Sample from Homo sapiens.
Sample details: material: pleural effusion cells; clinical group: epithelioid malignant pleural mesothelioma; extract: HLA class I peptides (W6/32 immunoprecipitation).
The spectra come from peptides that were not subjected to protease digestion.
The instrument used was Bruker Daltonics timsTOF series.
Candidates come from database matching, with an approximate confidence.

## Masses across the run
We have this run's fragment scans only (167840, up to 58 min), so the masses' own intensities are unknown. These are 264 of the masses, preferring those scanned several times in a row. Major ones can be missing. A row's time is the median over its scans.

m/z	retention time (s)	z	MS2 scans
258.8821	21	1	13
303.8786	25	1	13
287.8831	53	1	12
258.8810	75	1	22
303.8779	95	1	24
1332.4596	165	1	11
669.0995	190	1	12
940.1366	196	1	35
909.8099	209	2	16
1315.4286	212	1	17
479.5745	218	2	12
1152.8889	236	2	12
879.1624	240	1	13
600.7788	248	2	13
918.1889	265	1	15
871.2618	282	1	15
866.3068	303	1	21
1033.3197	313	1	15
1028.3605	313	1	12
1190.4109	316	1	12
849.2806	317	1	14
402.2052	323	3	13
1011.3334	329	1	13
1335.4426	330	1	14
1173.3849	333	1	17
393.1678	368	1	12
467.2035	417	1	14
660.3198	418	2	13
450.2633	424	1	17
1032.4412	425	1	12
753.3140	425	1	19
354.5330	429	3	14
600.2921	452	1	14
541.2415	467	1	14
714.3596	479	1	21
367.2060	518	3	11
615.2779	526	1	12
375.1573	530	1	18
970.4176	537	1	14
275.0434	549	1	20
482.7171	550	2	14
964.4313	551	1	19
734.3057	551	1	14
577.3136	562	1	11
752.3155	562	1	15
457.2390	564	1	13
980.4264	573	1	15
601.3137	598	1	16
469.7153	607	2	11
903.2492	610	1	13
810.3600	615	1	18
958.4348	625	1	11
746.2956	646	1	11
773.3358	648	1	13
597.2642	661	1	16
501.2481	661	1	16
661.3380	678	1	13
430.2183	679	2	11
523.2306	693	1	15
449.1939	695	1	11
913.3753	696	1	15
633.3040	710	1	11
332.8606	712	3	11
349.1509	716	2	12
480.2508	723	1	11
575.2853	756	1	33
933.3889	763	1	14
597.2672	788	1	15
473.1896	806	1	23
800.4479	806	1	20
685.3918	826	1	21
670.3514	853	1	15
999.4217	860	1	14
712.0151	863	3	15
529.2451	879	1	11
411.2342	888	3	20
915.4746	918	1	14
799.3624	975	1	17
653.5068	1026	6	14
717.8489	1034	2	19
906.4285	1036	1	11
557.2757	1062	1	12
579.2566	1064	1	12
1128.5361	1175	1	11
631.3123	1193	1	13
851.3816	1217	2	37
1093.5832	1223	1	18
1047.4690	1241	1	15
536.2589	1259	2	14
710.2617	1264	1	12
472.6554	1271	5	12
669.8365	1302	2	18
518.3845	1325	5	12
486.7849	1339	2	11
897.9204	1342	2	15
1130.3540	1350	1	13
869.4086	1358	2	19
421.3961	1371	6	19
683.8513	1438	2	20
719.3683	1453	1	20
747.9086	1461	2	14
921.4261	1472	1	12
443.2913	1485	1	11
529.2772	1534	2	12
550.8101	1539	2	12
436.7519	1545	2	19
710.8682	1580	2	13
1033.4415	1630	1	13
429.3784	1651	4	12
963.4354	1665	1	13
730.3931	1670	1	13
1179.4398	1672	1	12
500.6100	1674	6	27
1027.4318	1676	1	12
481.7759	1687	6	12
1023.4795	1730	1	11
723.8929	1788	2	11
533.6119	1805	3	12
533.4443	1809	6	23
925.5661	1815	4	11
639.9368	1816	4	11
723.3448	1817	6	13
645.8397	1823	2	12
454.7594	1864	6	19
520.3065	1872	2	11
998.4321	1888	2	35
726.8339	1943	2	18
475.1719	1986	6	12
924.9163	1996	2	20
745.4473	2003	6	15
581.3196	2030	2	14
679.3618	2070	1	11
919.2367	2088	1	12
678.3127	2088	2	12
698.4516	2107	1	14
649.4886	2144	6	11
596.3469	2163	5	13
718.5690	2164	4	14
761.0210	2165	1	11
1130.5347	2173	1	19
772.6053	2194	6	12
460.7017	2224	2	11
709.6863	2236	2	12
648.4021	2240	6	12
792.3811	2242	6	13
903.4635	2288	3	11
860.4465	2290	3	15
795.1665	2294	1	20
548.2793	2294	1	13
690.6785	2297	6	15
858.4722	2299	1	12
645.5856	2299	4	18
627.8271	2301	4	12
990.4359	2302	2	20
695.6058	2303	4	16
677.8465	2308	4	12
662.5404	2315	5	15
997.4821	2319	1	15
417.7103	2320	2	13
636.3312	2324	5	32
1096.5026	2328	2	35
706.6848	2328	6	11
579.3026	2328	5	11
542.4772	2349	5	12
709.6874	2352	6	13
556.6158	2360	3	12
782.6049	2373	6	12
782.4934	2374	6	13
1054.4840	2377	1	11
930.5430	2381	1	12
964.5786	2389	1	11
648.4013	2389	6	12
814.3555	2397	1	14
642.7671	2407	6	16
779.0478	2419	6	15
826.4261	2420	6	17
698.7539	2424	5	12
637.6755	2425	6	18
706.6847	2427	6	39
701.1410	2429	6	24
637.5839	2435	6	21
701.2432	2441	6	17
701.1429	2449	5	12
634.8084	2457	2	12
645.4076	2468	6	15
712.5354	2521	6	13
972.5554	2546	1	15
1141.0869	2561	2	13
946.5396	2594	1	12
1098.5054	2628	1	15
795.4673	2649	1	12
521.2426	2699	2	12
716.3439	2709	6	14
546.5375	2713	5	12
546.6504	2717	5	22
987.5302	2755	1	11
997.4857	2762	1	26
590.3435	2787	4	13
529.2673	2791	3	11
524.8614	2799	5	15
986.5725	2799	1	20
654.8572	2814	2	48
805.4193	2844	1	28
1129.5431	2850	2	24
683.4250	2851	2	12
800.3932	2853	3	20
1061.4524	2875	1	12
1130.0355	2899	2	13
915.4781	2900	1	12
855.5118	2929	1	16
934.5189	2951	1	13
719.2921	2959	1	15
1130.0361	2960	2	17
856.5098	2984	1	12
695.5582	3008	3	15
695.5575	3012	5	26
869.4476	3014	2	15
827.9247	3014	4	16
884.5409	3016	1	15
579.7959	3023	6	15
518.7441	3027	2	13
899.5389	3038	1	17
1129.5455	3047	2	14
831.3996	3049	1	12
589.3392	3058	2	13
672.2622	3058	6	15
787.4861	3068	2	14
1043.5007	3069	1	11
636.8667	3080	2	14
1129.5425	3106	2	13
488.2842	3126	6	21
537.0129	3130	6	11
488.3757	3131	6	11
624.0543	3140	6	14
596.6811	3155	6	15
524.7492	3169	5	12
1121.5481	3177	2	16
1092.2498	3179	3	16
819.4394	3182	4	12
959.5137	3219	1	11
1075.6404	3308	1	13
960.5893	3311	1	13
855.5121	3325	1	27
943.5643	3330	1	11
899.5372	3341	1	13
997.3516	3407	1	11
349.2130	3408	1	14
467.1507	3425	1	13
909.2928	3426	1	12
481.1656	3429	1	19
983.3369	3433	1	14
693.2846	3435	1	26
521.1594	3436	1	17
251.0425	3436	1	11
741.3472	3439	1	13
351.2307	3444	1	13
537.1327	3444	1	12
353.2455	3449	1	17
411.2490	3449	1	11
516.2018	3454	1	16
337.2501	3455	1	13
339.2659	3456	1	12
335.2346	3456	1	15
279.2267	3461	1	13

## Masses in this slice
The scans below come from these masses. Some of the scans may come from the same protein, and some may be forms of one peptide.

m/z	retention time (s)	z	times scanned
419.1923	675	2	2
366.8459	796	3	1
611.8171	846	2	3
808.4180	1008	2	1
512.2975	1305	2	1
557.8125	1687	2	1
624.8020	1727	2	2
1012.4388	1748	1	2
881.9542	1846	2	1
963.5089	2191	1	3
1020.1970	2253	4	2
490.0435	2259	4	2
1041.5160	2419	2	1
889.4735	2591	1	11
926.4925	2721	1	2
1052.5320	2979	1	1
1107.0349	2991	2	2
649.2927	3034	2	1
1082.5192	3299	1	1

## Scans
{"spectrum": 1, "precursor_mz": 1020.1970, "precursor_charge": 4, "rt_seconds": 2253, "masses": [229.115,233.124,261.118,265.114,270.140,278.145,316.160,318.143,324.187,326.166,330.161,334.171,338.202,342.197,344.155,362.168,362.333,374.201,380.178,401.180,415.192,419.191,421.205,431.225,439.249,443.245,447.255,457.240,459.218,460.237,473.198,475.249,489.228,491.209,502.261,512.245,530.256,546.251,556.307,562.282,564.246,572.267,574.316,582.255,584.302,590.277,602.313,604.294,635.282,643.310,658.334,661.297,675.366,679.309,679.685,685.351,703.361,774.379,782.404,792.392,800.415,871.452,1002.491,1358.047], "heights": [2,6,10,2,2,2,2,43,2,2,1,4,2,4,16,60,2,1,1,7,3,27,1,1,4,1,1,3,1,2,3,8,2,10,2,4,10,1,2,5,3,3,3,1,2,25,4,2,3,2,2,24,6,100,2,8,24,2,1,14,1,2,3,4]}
Annotated peaks: no ion series assigned
Rank 1: no peptide assigned
Some peaks fit a peptide that may have been co-isolated: EVIPYTPAM, charge 1, m/z 1020.50; its peaks: b2+ 229.115, y3+ 318.143, b3+ 342.197, y4+ 419.191, b4+ 439.249, y5+ 582.255, b5+ 602.313, y6+ 679.309, b6+ 703.361, y7+ 792.392, b7+ 800.415, b8+ 871.452

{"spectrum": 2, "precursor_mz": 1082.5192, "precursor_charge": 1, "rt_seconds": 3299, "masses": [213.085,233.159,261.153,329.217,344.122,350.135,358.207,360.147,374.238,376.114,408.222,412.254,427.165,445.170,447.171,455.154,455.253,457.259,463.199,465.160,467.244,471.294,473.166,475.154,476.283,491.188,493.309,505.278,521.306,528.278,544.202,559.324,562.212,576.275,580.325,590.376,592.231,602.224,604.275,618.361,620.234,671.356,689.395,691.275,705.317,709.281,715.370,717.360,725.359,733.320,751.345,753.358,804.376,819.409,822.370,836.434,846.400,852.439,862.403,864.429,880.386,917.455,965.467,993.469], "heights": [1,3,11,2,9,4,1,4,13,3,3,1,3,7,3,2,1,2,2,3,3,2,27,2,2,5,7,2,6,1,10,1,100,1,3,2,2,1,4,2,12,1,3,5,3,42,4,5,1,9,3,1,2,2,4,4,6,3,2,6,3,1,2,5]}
Annotated peaks:
562.212: y5+
709.281: y6+
473.166: internal PDME
374.238: b3+
261.153: b2+
544.202: y5-H2O+
344.122: internal PDM
493.309: a4+
864.429: b7+
521.306: b4+
846.400: b7-H2O+
491.188: internal FPDM
691.275: y6-H2O+
993.469: b8+
822.370: y7+
350.135: y3+
360.147: internal FPD
715.370: b6-H2O+
836.434: a7+
376.114: internal DME
233.159: a2+
465.160: y4+
618.361: b5+
965.467: a8+
471.294: internal LLFP
358.207: internal LFP
213.085: internal PD
Rank 1: FLLFPDMEA
Probability correct: 99%
Next best: -
Protein: Complement C1q subcomponent subunit B (C1QB, P02746)

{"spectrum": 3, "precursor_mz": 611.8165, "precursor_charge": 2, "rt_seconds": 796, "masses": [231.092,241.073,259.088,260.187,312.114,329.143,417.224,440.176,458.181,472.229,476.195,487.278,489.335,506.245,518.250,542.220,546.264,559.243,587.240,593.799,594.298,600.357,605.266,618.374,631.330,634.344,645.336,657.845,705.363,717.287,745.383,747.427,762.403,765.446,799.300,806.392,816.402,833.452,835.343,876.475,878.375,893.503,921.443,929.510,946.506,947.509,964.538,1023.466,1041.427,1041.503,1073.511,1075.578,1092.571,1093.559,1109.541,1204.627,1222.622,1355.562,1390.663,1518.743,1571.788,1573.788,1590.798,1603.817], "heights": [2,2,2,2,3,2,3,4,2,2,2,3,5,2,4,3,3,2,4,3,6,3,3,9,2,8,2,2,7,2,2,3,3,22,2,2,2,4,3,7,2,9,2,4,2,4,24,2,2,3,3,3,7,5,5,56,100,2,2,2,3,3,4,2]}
Annotated peaks:
1222.622: prec+
964.538: y8+
765.446: y6+
893.503: y7+
618.374: y5+
876.475: y7-NH3+
1093.559: y9+
489.335: y4+
440.176: b4-H2O+
947.509: y8-NH3+
587.240: b5-H2O+
487.278: internal ETKK
747.427: y6-H2O+
546.264: b9++
835.343: b7+
605.266: b5+
600.357: y5-H2O+
1073.511: b9-H2O+
1075.578: y9-H2O+
312.114: b3-H2O+
329.143: internal EAQ
458.181: b4+
259.088: b2+
241.073: b2-H2O+
231.092: a2+
946.506: y8-H2O+
260.187: y2+
Rank 1: EEAQFETKKL
Probability correct: 99%
Next best: -
Protein: Selenoprotein F (SELENOF, O60613)

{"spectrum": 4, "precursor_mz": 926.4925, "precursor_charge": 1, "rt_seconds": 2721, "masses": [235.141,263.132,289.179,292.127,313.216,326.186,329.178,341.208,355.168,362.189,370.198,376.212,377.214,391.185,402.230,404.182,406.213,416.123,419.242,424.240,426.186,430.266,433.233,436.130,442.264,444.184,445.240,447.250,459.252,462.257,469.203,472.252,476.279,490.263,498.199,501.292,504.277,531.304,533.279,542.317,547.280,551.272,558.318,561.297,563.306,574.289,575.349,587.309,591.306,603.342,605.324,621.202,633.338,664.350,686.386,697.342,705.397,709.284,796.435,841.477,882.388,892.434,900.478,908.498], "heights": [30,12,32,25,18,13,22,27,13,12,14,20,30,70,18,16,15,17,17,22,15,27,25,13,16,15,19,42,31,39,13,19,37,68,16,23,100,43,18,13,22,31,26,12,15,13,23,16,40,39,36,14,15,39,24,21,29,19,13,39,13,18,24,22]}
Annotated peaks:
504.277: b5+
447.250: b4+
603.342: b6+
664.350: y7+
476.279: a5+
551.272: y6+
235.141: a2+
341.208: internal VIAG
686.386: b7-H2O+
575.349: a6+
329.178: internal AGVT
376.212: b3+
263.132: b2+
Rank 1: YVIAGVTGF
Probability correct: 99%
Next best: -
Protein: Atlastin-1 (ATL1, Q8WXF7)

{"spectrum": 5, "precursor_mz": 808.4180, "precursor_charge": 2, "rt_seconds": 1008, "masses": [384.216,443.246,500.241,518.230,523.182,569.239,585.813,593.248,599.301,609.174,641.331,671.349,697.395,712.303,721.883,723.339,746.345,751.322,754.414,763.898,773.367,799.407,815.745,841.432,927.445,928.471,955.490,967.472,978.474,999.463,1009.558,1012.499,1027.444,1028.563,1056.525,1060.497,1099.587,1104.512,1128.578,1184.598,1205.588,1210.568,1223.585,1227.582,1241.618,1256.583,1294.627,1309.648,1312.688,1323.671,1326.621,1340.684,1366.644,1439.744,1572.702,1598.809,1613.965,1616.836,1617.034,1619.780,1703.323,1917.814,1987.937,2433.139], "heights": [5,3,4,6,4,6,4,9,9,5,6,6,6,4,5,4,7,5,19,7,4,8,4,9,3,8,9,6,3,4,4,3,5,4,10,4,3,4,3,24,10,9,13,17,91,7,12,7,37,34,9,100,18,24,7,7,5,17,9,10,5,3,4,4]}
Annotated peaks:
1340.684: b13+
1241.618: b12+
1312.688: a13+
1323.671: b13-NH3+
1439.744: b14+
1184.598: b11+
754.414: b7+
1223.585: b12-H2O+
1056.525: b10+
841.432: b8+
955.490: b9+
799.407: prec-H2O++
763.898: b15++
641.331: b6+
384.216: internal QGVV
585.813: y12-H2O++
Rank 1: LAENGRLSNTQGVVSA
Probability correct: 98%
Next best: -
Protein: ATP synthase peripheral stalk subunit OSCP, mitochondrial (ATP5PO, P48047)

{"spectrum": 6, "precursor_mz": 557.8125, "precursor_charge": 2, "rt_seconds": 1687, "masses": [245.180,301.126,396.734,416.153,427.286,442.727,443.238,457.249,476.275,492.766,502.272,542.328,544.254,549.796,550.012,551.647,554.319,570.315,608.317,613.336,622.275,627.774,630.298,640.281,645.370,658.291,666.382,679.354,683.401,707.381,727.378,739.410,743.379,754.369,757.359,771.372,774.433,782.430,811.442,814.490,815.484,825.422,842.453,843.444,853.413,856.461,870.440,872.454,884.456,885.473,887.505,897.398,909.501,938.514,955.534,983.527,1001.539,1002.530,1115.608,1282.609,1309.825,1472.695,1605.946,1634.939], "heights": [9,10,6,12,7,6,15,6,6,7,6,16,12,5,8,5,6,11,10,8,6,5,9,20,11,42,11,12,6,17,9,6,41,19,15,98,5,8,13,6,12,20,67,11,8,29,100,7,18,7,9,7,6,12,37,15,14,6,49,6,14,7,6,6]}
Annotated peaks:
870.440: b7+
771.372: b6+
842.453: a7+
658.291: b5+
743.379: a6+
955.534: a8+
640.281: b5-H2O+
983.527: b8+
544.254: b4+
416.153: b3+
843.444: a7+ iso1
301.126: b2+
245.180: y2+
630.298: a5+
853.413: b7-NH3+
814.490: y7+
476.275: y8++
Rank 1: YHDKNIVLL
Probability correct: 99%
Next best: -
Protein: Methylcytosine dioxygenase TET2 (TET2, Q6N021)

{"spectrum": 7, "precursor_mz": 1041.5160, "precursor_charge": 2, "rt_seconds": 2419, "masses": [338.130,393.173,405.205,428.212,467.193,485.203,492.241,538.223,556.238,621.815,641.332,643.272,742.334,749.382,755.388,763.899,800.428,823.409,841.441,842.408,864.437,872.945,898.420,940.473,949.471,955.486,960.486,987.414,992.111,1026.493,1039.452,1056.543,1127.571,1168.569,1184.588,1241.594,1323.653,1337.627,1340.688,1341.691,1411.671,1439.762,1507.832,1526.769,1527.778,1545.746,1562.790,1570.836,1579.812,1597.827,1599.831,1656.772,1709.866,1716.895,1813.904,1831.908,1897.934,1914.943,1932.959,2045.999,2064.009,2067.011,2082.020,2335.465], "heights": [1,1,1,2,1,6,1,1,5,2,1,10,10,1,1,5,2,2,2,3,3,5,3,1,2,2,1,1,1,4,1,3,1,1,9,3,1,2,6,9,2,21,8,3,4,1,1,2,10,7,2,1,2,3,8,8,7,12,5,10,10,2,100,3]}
Relative to scan 5, the neutral mass is about 466.20 Da heavier. The peaks in common include scan 5's b8+, b9+, b10+, b11+, b12+, b13+, b14+ and b15++.
Annotated peaks:
2082.020: prec+
1439.762: b14+
1914.943: b19-H2O+
643.272: y6+
1579.812: b16-H2O+
742.334: y7+
1184.588: b11+
1341.691: b13+ iso1
1813.904: b18-H2O+
1831.908: b18+
1597.827: b16+
1897.934: y18+
485.203: y4+
1340.688: b13+
556.238: y5+
1932.959: b19+
872.945: b17++
763.899: b15++
1527.778: b15+ iso1
1026.493: y10+
1241.594: b12+
898.420: y9+
1056.543: b10+
1526.769: b15+
864.437: b17-NH3++
949.471: y18++
841.441: b8+
955.486: b9+
823.409: y8-H2O+
428.212: b4+
755.388: b15-NH3++
641.332: b6+
1127.571: y11+
538.223: y5-H2O+
338.130: y3+
940.473: y18-H2O++
1323.653: b13-NH3+
467.193: y4-H2O+
405.205: internal VSAF
393.173: internal SAFS
Rank 1: LAENGRLSNTQGVVSAFSTM
Probability correct: 99%
Next best: -
Protein: ATP synthase peripheral stalk subunit OSCP, mitochondrial (ATP5PO, P48047)

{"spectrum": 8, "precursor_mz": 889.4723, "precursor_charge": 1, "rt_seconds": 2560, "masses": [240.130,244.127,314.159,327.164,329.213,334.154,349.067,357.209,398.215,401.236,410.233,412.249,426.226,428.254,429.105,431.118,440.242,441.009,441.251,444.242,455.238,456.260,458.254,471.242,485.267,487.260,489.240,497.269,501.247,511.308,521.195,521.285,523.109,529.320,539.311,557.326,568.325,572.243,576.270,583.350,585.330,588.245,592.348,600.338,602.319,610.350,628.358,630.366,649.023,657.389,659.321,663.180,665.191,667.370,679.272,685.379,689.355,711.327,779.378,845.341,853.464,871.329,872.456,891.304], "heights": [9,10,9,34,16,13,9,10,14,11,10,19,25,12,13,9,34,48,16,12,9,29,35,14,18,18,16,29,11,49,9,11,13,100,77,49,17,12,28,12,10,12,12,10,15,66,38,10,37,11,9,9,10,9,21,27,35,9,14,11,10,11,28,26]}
Annotated peaks:
529.320: a6+
539.311: b6-H2O+
610.350: b7-H2O+
557.326: b6+
628.358: b7+
689.355: y7+
458.254: b5+
440.242: b5-H2O+
576.270: y6+
685.379: b8+
441.251: b5-H2O+ iso1
489.240: y5+
401.236: b4+
657.389: a8+
357.209: internal VLSG
244.127: internal SGV
667.370: b8-H2O+
Rank 1: TVLSGVAGW
Probability correct: 99%
Next best: -
Protein: Progestin and adipoQ receptor family member 4 (PAQR4, Q8N4S7)

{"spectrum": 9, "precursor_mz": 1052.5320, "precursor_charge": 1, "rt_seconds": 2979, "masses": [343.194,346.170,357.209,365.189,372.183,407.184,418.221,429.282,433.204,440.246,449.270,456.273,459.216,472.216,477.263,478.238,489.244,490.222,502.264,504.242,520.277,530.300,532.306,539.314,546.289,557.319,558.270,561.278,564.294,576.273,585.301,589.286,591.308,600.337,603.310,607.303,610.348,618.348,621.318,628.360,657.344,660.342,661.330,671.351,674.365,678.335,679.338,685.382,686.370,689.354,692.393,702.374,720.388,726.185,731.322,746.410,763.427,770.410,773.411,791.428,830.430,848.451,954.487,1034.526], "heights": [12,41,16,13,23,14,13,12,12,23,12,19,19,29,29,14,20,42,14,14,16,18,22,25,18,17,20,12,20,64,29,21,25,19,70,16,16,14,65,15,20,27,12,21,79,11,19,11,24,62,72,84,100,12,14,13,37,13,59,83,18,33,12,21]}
Relative to scan 8, the neutral mass is about 163.06 Da heavier. Shared peaks include that scan's y5+, y6+ and y7+. Shifted by that mass: that scan's b4+ to 564.294 (b5+ here), b5+ to 621.318 (b6+ here), b6+ to 720.388 (b7+ here), b7+ to 791.428 (b8+ here), b8+ to 848.451 (b9+ here).
Annotated peaks:
720.388: b7+
702.374: b7-H2O+
791.428: b8+
692.393: a7+
603.310: b6-H2O+
621.318: b6+
576.273: y6+
689.354: y7+
773.411: b8-H2O+
763.427: a8+
848.451: b9+
477.263: b4+
1034.526: prec-H2O+
671.351: y7-H2O+
489.244: y5+
558.270: y6-H2O+
564.294: b5+
830.430: b9-H2O+
546.289: b5-H2O+
357.209: internal VLSG
770.410: y8-H2O+
449.270: a4+
Rank 1: YTVLSGVAGW
Probability correct: 99%
Next best: -
Protein: Progestin and adipoQ receptor family member 4 (PAQR4, Q8N4S7)

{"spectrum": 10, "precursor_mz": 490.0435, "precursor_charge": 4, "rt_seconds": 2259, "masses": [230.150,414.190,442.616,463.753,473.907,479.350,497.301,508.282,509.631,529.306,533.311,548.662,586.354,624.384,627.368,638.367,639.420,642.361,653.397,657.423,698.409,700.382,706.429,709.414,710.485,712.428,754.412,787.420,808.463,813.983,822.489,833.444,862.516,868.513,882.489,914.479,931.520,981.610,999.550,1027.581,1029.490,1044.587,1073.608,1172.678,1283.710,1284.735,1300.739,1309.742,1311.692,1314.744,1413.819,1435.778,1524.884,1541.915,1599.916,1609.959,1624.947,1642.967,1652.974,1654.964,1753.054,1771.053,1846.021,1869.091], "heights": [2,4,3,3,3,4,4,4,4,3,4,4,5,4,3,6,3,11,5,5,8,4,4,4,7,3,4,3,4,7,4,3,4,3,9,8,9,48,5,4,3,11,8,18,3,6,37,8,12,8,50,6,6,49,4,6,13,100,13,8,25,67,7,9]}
Annotated peaks:
1642.967: y14+
1771.053: y15+
1413.819: y12+
1541.915: y13+
1300.739: y11+
1753.054: y15-H2O+
1172.678: y10+
1624.947: y14-H2O+
1044.587: y9+
642.361: y11-NH3++
698.409: y12-H2O++
914.479: y8-NH3+
1524.884: y13-NH3+
657.423: b6+
1283.710: y11-NH3+
712.428: b13-H2O++
230.150: internal KT
Rank 1: SVKTKIQKLGRAMREIV
Probability correct: 99%
Next best: -
Protein: ATP synthase peripheral stalk subunit OSCP, mitochondrial (ATP5PO, P48047)

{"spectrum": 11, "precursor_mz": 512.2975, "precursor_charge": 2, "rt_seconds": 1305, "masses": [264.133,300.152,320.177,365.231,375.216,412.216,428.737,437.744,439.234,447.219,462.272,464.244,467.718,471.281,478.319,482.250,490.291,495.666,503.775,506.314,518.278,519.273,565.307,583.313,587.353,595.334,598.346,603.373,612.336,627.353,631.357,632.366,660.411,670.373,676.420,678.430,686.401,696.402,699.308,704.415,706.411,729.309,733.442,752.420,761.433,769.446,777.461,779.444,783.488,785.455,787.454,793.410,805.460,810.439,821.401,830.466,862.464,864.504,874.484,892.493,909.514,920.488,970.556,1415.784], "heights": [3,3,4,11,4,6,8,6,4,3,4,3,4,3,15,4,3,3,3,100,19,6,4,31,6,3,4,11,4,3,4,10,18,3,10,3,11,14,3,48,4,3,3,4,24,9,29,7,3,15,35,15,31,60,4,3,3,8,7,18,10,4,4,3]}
Annotated peaks:
506.314: b4+
704.415: b6+
787.454: b7-H2O+
805.460: b7+
777.461: a7+
518.278: y5+
892.493: b8+
478.319: a4+
603.373: b5+
686.401: b6-H2O+
676.420: a6+
864.504: a8+
874.484: b8-H2O+
437.744: b8-H2O++
519.273: y5+ iso1
320.177: y3+
631.357: y6+
375.216: b3-H2O+
300.152: internal PTT
Rank 1: RHVLPTTSL
Probability correct: 99%
Next best: -
Protein: CREB-regulated transcription coactivator 2 (CRTC2, Q53ET0)

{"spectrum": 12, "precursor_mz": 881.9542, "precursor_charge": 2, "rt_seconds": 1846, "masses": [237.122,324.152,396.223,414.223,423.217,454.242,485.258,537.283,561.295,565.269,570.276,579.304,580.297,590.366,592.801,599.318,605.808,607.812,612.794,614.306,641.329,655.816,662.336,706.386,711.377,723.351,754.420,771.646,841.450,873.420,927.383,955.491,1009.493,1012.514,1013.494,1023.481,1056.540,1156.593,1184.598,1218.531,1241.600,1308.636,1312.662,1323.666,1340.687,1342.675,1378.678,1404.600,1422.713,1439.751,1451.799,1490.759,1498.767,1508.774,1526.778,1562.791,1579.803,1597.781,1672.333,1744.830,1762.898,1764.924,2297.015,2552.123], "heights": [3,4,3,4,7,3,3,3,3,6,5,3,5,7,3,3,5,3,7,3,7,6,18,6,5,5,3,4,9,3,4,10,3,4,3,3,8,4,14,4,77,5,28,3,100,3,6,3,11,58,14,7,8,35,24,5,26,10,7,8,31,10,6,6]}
Relative to scan 5, this peptide measures about 147.07 Da heavier. Shared peaks include scan 5's b7+, b8+, b9+, b10+, b11+, b12+, b13+ and b14+.
Annotated peaks:
1340.687: b13+
1241.600: b12+
1439.751: b14+
1508.774: b15-H2O+
1762.898: prec+
1579.803: b16-H2O+
1526.778: b15+
662.336: b13-NH3++
1184.598: b11+
1422.713: b14-NH3+
955.491: b9+
841.450: b8+
1056.540: b10+
612.794: b12-NH3++
423.217: y4+
641.329: b6+
711.377: b14-H2O++
324.152: y3+
1156.593: a11+
579.304: y6+
592.801: b11++
561.295: y6-H2O+
1009.493: y10+
754.420: b7+
237.122: y2+
1323.666: b13-NH3+
Rank 1: LAENGRLSNTQGVVSAF
Probability correct: 99%
Next best: -
Protein: ATP synthase peripheral stalk subunit OSCP, mitochondrial (ATP5PO, P48047)

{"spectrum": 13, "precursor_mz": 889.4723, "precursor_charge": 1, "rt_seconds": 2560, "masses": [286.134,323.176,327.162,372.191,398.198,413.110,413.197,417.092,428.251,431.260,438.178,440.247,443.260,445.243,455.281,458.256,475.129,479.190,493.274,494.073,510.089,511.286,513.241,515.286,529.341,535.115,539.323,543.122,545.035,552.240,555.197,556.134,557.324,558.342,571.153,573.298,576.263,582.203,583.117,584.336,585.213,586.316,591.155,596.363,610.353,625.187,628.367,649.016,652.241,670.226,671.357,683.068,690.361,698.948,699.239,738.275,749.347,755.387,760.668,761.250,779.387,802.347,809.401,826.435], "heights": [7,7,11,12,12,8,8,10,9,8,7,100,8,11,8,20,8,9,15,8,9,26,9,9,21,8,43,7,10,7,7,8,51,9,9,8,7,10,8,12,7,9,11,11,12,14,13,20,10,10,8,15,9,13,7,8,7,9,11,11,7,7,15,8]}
The same precursor as scan 8 and at about the same time. The peaks in common include scan 8's b5+, b6+, b7+ and y6+.
Annotated peaks:
440.247: b5-H2O+
557.324: b6+
539.323: b6-H2O+
529.341: a6+
458.256: b5+
628.367: b7+
610.353: b7-H2O+
671.357: y7-H2O+
576.263: y6+
Rank 1: TVLSGVAGW
Probability correct: 99%
Next best: -
Protein: Progestin and adipoQ receptor family member 4 (PAQR4, Q8N4S7)

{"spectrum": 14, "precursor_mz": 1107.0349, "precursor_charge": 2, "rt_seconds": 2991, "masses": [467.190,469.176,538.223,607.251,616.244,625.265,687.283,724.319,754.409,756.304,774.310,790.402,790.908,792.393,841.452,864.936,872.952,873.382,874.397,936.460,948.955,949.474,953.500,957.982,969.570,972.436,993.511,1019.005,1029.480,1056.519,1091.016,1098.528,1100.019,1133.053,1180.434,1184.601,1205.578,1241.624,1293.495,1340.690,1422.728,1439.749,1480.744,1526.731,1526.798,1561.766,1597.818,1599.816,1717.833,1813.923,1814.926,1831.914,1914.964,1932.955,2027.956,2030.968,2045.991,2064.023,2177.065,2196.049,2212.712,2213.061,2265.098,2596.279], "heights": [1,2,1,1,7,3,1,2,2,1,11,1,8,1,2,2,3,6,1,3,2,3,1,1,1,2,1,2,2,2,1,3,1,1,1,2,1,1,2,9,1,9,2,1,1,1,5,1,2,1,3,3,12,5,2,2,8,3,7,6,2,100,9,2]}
Relative to scan 7, the neutral mass is about 131.04 Da heavier. Shared peaks include that scan's b11+, b13+, b14+, b15+, b16+, b17++, b18+ and b19+. Shifted by that mass: that scan's y3+ to 469.176 (y4+ here), y4+ to 616.244 (y5+ here), y5+ to 687.283 (y6+ here), y6+ to 774.310 (y7+ here), y7+ to 873.382 (y8+ here).
Annotated peaks:
2213.061: prec+
1914.964: b19-H2O+
774.310: y7+
1340.690: b13+
1439.749: b14+
790.908: b16-NH3++
2045.991: b20-H2O+
616.244: y5+
873.382: y8+
1597.818: b16+
1932.955: b19+
1814.926: b18-NH3+
2064.023: b20+
1098.528: prec-NH3++
1831.914: b18+
872.952: b17++
864.936: y16++
754.409: b7+
1184.601: b11+
841.452: b8+
1029.480: y10+
1056.519: b10+
469.176: y4+
972.436: y9+
1241.624: b12+
467.190: internal FSTM
1813.923: b18-H2O+
790.402: b16-H2O++
1422.728: b14-NH3+
957.982: b19-H2O++
756.304: y7-H2O+
874.397: y8+ iso1
1526.798: b15+
687.283: y6+
Rank 1: LAENGRLSNTQGVVSAFSTMM
Probability correct: 99%
Next best: -
Protein: ATP synthase peripheral stalk subunit OSCP, mitochondrial (ATP5PO, P48047)

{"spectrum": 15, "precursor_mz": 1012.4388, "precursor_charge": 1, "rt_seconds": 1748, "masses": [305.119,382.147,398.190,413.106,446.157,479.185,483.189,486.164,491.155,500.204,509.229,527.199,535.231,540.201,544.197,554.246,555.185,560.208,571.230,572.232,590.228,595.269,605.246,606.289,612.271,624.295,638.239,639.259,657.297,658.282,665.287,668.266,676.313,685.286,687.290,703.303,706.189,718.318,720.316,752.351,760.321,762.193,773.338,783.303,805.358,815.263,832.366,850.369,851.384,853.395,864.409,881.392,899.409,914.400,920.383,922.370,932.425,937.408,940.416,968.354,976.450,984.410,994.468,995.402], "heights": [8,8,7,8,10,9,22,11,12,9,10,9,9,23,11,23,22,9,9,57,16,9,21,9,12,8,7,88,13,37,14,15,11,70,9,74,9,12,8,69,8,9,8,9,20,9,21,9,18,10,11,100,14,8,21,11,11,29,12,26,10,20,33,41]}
Annotated peaks:
881.392: y9+
703.303: b7+
685.286: b7-H2O+
752.351: y8+
995.402: prec-NH3+
937.408: b9+
920.383: b9-NH3+
832.366: b8-H2O+
486.164: b5-NH3+
850.369: b8+
606.289: y6-H2O+
624.295: y6+
Rank 1: MEGANSIFSG
Probability correct: 95%
Next best: -
Protein: Complement C1q subcomponent subunit B (C1QB, P02746)

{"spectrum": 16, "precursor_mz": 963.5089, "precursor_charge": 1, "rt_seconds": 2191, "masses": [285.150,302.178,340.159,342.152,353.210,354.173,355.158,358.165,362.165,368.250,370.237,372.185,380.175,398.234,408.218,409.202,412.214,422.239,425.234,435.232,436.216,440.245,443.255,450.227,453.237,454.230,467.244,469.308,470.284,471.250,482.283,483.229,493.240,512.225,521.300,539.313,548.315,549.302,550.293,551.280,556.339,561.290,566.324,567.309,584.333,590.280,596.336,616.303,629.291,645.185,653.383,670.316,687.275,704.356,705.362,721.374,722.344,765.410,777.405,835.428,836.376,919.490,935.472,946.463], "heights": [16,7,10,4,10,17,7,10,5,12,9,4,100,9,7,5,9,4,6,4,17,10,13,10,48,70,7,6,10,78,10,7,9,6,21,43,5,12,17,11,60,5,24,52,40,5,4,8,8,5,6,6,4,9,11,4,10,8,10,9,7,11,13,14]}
Annotated peaks:
380.175: y3+
471.250: b5+
556.339: a6+
567.309: b6-NH3+
453.237: b5-H2O+
584.333: b6+
566.324: b6-H2O+
285.150: internal ING
443.255: a5+
777.405: y7+
398.234: internal INGL
765.410: b8-NH3+
362.165: y3-H2O+
Rank 1: SVINGLPTY
Probability correct: 99%
Next best: -
Protein: E3 ubiquitin-protein ligase MSL2 (MSL2, Q9HCI7)

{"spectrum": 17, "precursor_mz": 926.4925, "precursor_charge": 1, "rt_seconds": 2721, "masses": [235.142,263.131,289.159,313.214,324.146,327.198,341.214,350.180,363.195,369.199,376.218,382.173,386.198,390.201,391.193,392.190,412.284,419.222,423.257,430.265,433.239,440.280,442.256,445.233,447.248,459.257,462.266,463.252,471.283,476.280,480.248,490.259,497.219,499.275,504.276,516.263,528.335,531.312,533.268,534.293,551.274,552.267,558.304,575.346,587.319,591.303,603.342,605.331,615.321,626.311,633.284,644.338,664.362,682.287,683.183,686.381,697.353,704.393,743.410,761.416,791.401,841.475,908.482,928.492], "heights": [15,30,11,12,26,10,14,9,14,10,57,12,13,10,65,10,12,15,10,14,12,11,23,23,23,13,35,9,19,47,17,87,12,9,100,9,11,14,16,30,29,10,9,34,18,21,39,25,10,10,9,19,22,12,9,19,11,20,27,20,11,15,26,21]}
Same precursor as scan 4 and at about the same time. Recurring here: that scan's b2+, b3+, b4+, b5+, b6+, y6+ and y7+.
Annotated peaks:
504.276: b5+
376.218: b3+
476.280: a5+
603.342: b6+
575.346: a6+
263.131: b2+
551.274: y6+
743.410: b8-H2O+
324.146: y3+
908.482: prec-H2O+
447.248: b4+
664.362: y7+
761.416: b8+
704.393: b7+
686.381: b7-H2O+
480.248: y5+
533.268: y6-H2O+
235.142: a2+
341.214: internal VIAG
Rank 1: YVIAGVTGF
Probability correct: 99%
Next best: -
Protein: Atlastin-1 (ATL1, Q8WXF7)

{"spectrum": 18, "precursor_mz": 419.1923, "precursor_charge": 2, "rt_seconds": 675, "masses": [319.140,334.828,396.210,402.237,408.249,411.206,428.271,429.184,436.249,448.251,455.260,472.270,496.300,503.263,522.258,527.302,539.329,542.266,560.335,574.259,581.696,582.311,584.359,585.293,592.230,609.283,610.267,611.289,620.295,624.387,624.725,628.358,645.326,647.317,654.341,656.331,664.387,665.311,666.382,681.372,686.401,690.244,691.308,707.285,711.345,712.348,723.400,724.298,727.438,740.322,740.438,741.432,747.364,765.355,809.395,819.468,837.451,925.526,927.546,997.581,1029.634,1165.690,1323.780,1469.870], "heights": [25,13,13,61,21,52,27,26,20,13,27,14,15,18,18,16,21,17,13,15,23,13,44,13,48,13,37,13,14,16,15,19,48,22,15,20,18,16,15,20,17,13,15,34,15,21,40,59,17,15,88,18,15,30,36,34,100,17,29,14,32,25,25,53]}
Annotated peaks: no ion series assigned
Rank 1: unknown

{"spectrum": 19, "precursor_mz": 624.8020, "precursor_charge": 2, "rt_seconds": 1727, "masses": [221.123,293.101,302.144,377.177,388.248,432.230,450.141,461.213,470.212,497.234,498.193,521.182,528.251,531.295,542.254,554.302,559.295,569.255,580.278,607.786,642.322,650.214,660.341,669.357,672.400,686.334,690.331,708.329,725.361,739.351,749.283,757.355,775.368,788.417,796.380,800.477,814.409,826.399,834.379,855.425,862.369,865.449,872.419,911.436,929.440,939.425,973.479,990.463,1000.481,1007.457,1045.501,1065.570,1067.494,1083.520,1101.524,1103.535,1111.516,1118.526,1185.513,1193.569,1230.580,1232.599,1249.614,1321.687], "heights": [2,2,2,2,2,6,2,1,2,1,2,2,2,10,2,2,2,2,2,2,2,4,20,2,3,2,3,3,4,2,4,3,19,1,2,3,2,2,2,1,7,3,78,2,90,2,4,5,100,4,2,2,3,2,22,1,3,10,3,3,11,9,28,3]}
Annotated peaks:
1000.481: y9+
929.440: y8+
872.419: y7+
1101.524: y10+
660.341: y5+
775.368: y6+
531.295: y4+
432.230: y3+
973.479: b9+
757.355: y6-H2O+
302.144: b3-H2O+
642.322: y5-H2O+
911.436: y8-H2O+
542.254: y10-H2O++
377.177: b4+
1083.520: y10-H2O+
221.123: a2+
Rank 1: FTAGPDEVRAW
Probability correct: 99%
Next best: -
Protein: Obg-like ATPase 1 (OLA1, Q9NTK5)

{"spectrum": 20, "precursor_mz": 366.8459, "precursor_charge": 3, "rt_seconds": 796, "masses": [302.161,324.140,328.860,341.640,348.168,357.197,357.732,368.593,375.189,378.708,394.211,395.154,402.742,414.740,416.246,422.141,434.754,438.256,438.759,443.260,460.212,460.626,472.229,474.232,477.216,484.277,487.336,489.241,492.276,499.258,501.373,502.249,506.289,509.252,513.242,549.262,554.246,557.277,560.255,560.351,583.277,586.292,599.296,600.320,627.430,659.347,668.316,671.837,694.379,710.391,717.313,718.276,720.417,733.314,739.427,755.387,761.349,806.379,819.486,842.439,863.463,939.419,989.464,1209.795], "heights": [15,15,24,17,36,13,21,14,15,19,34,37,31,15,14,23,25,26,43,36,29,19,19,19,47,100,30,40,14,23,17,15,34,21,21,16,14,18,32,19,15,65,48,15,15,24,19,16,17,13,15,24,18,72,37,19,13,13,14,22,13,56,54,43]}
Annotated peaks: no ion series assigned
Rank 1: no reliable match

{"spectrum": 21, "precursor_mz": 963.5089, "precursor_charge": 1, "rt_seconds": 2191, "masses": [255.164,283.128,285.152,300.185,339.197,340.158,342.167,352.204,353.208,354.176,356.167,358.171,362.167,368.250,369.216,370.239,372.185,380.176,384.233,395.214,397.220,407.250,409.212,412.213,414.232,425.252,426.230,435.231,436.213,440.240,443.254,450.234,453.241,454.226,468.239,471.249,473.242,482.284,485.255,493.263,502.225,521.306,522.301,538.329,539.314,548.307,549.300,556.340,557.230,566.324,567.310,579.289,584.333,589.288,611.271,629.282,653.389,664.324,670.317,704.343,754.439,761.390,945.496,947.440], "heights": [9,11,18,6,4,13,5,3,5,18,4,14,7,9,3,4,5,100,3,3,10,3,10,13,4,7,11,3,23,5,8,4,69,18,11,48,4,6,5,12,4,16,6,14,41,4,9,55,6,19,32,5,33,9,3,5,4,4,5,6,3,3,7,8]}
Same precursor as scan 16 and at about the same time. The peaks in common include scan 16's b5+, b6+ and y3+.
Annotated peaks:
380.176: y3+
453.241: b5-H2O+
556.340: a6+
471.249: b5+
584.333: b6+
567.310: b6-NH3+
566.324: b6-H2O+
454.226: b5-NH3+
285.152: internal ING
493.263: y4+
283.128: y2+
443.254: a5+
362.167: y3-H2O+
945.496: prec-H2O+
300.185: b3+
414.232: b4+
664.324: y6+
Rank 1: SVINGLPTY
Probability correct: 99%
Next best: -
Protein: E3 ubiquitin-protein ligase MSL2 (MSL2, Q9HCI7)

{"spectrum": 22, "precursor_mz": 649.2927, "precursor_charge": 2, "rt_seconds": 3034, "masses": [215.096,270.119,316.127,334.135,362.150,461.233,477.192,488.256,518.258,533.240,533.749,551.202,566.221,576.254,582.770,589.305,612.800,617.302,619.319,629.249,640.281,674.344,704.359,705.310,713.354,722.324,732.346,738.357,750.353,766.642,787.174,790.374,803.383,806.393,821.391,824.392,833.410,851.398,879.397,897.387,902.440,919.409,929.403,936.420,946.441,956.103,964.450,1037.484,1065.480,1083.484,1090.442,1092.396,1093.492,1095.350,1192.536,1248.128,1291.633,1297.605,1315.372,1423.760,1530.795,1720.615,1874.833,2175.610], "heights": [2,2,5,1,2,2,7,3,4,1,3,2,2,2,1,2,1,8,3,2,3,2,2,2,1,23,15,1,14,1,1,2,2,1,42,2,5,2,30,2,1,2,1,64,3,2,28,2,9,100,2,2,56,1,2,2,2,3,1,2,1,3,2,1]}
Annotated peaks:
1083.484: y8+
936.420: y7+
1093.492: b9+
821.391: y6+
964.450: b8+
722.324: y5+
732.346: b6+
1065.480: y8-H2O+
477.192: b4+
316.127: y2-H2O+
833.410: b7+
488.256: internal VRTM
640.281: prec-H2O++
946.441: b8-H2O+
919.409: y7-NH3+
566.221: y4+
705.310: y5-NH3+
704.359: a6+
215.096: b2+
576.254: b5+
803.383: y6-H2O+
461.233: internal VFDV
533.240: y8-H2O++
582.770: y9-H2O++
334.135: y2+
Rank 1: DVFDVRTMEW
Probability correct: 99%
Next best: -
Protein: Serine/threonine-protein kinase MRCK beta (CDC42BPB, Q9Y5S2)

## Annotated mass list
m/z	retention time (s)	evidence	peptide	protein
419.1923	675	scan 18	unlabelled	-
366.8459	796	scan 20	unlabelled	-
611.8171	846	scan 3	EEAQFETKKL	SELENOF
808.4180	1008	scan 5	LAENGRLSNTQGVVSA	ATP5PO
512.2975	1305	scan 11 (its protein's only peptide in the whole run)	RHVLPTTSL	CRTC2 (rests on one peptide)
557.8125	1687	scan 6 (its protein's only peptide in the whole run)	YHDKNIVLL	TET2 (rests on one peptide)
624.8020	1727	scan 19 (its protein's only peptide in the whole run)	FTAGPDEVRAW	OLA1 (rests on one peptide)
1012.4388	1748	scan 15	MEGANSIFSG	C1QB
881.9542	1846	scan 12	LAENGRLSNTQGVVSAF	ATP5PO
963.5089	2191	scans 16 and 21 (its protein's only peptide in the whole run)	SVINGLPTY	MSL2 (rests on one peptide)
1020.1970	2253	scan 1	unlabelled	-
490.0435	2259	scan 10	SVKTKIQKLGRAMREIV	ATP5PO
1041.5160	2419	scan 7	LAENGRLSNTQGVVSAFSTM	ATP5PO
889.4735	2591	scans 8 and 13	TVLSGVAGW	PAQR4
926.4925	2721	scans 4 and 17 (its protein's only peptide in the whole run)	YVIAGVTGF	ATL1 (rests on one peptide)
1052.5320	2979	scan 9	YTVLSGVAGW	PAQR4
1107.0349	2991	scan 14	LAENGRLSNTQGVVSAFSTMM	ATP5PO
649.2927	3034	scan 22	DVFDVRTMEW	CDC42BPB
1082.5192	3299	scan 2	FLLFPDMEA	C1QB

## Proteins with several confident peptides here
- Scans 2 and 15: 2 peptides of Complement C1q subcomponent subunit B (C1QB, P02746). These scans cover residues 235-253 of its 253 residues.
- Scans 5, 7, 10, 12 and 14: 5 peptides of ATP synthase peripheral stalk subunit OSCP, mitochondrial (ATP5PO, P48047). These scans cover residues 112-132 and 197-213 of its 213 residues.
- Scans 8, 9 and 13: 2 peptides of Progestin and adipoQ receptor family member 4 (PAQR4, Q8N4S7). These scans cover residues 153-162 of its 273 residues.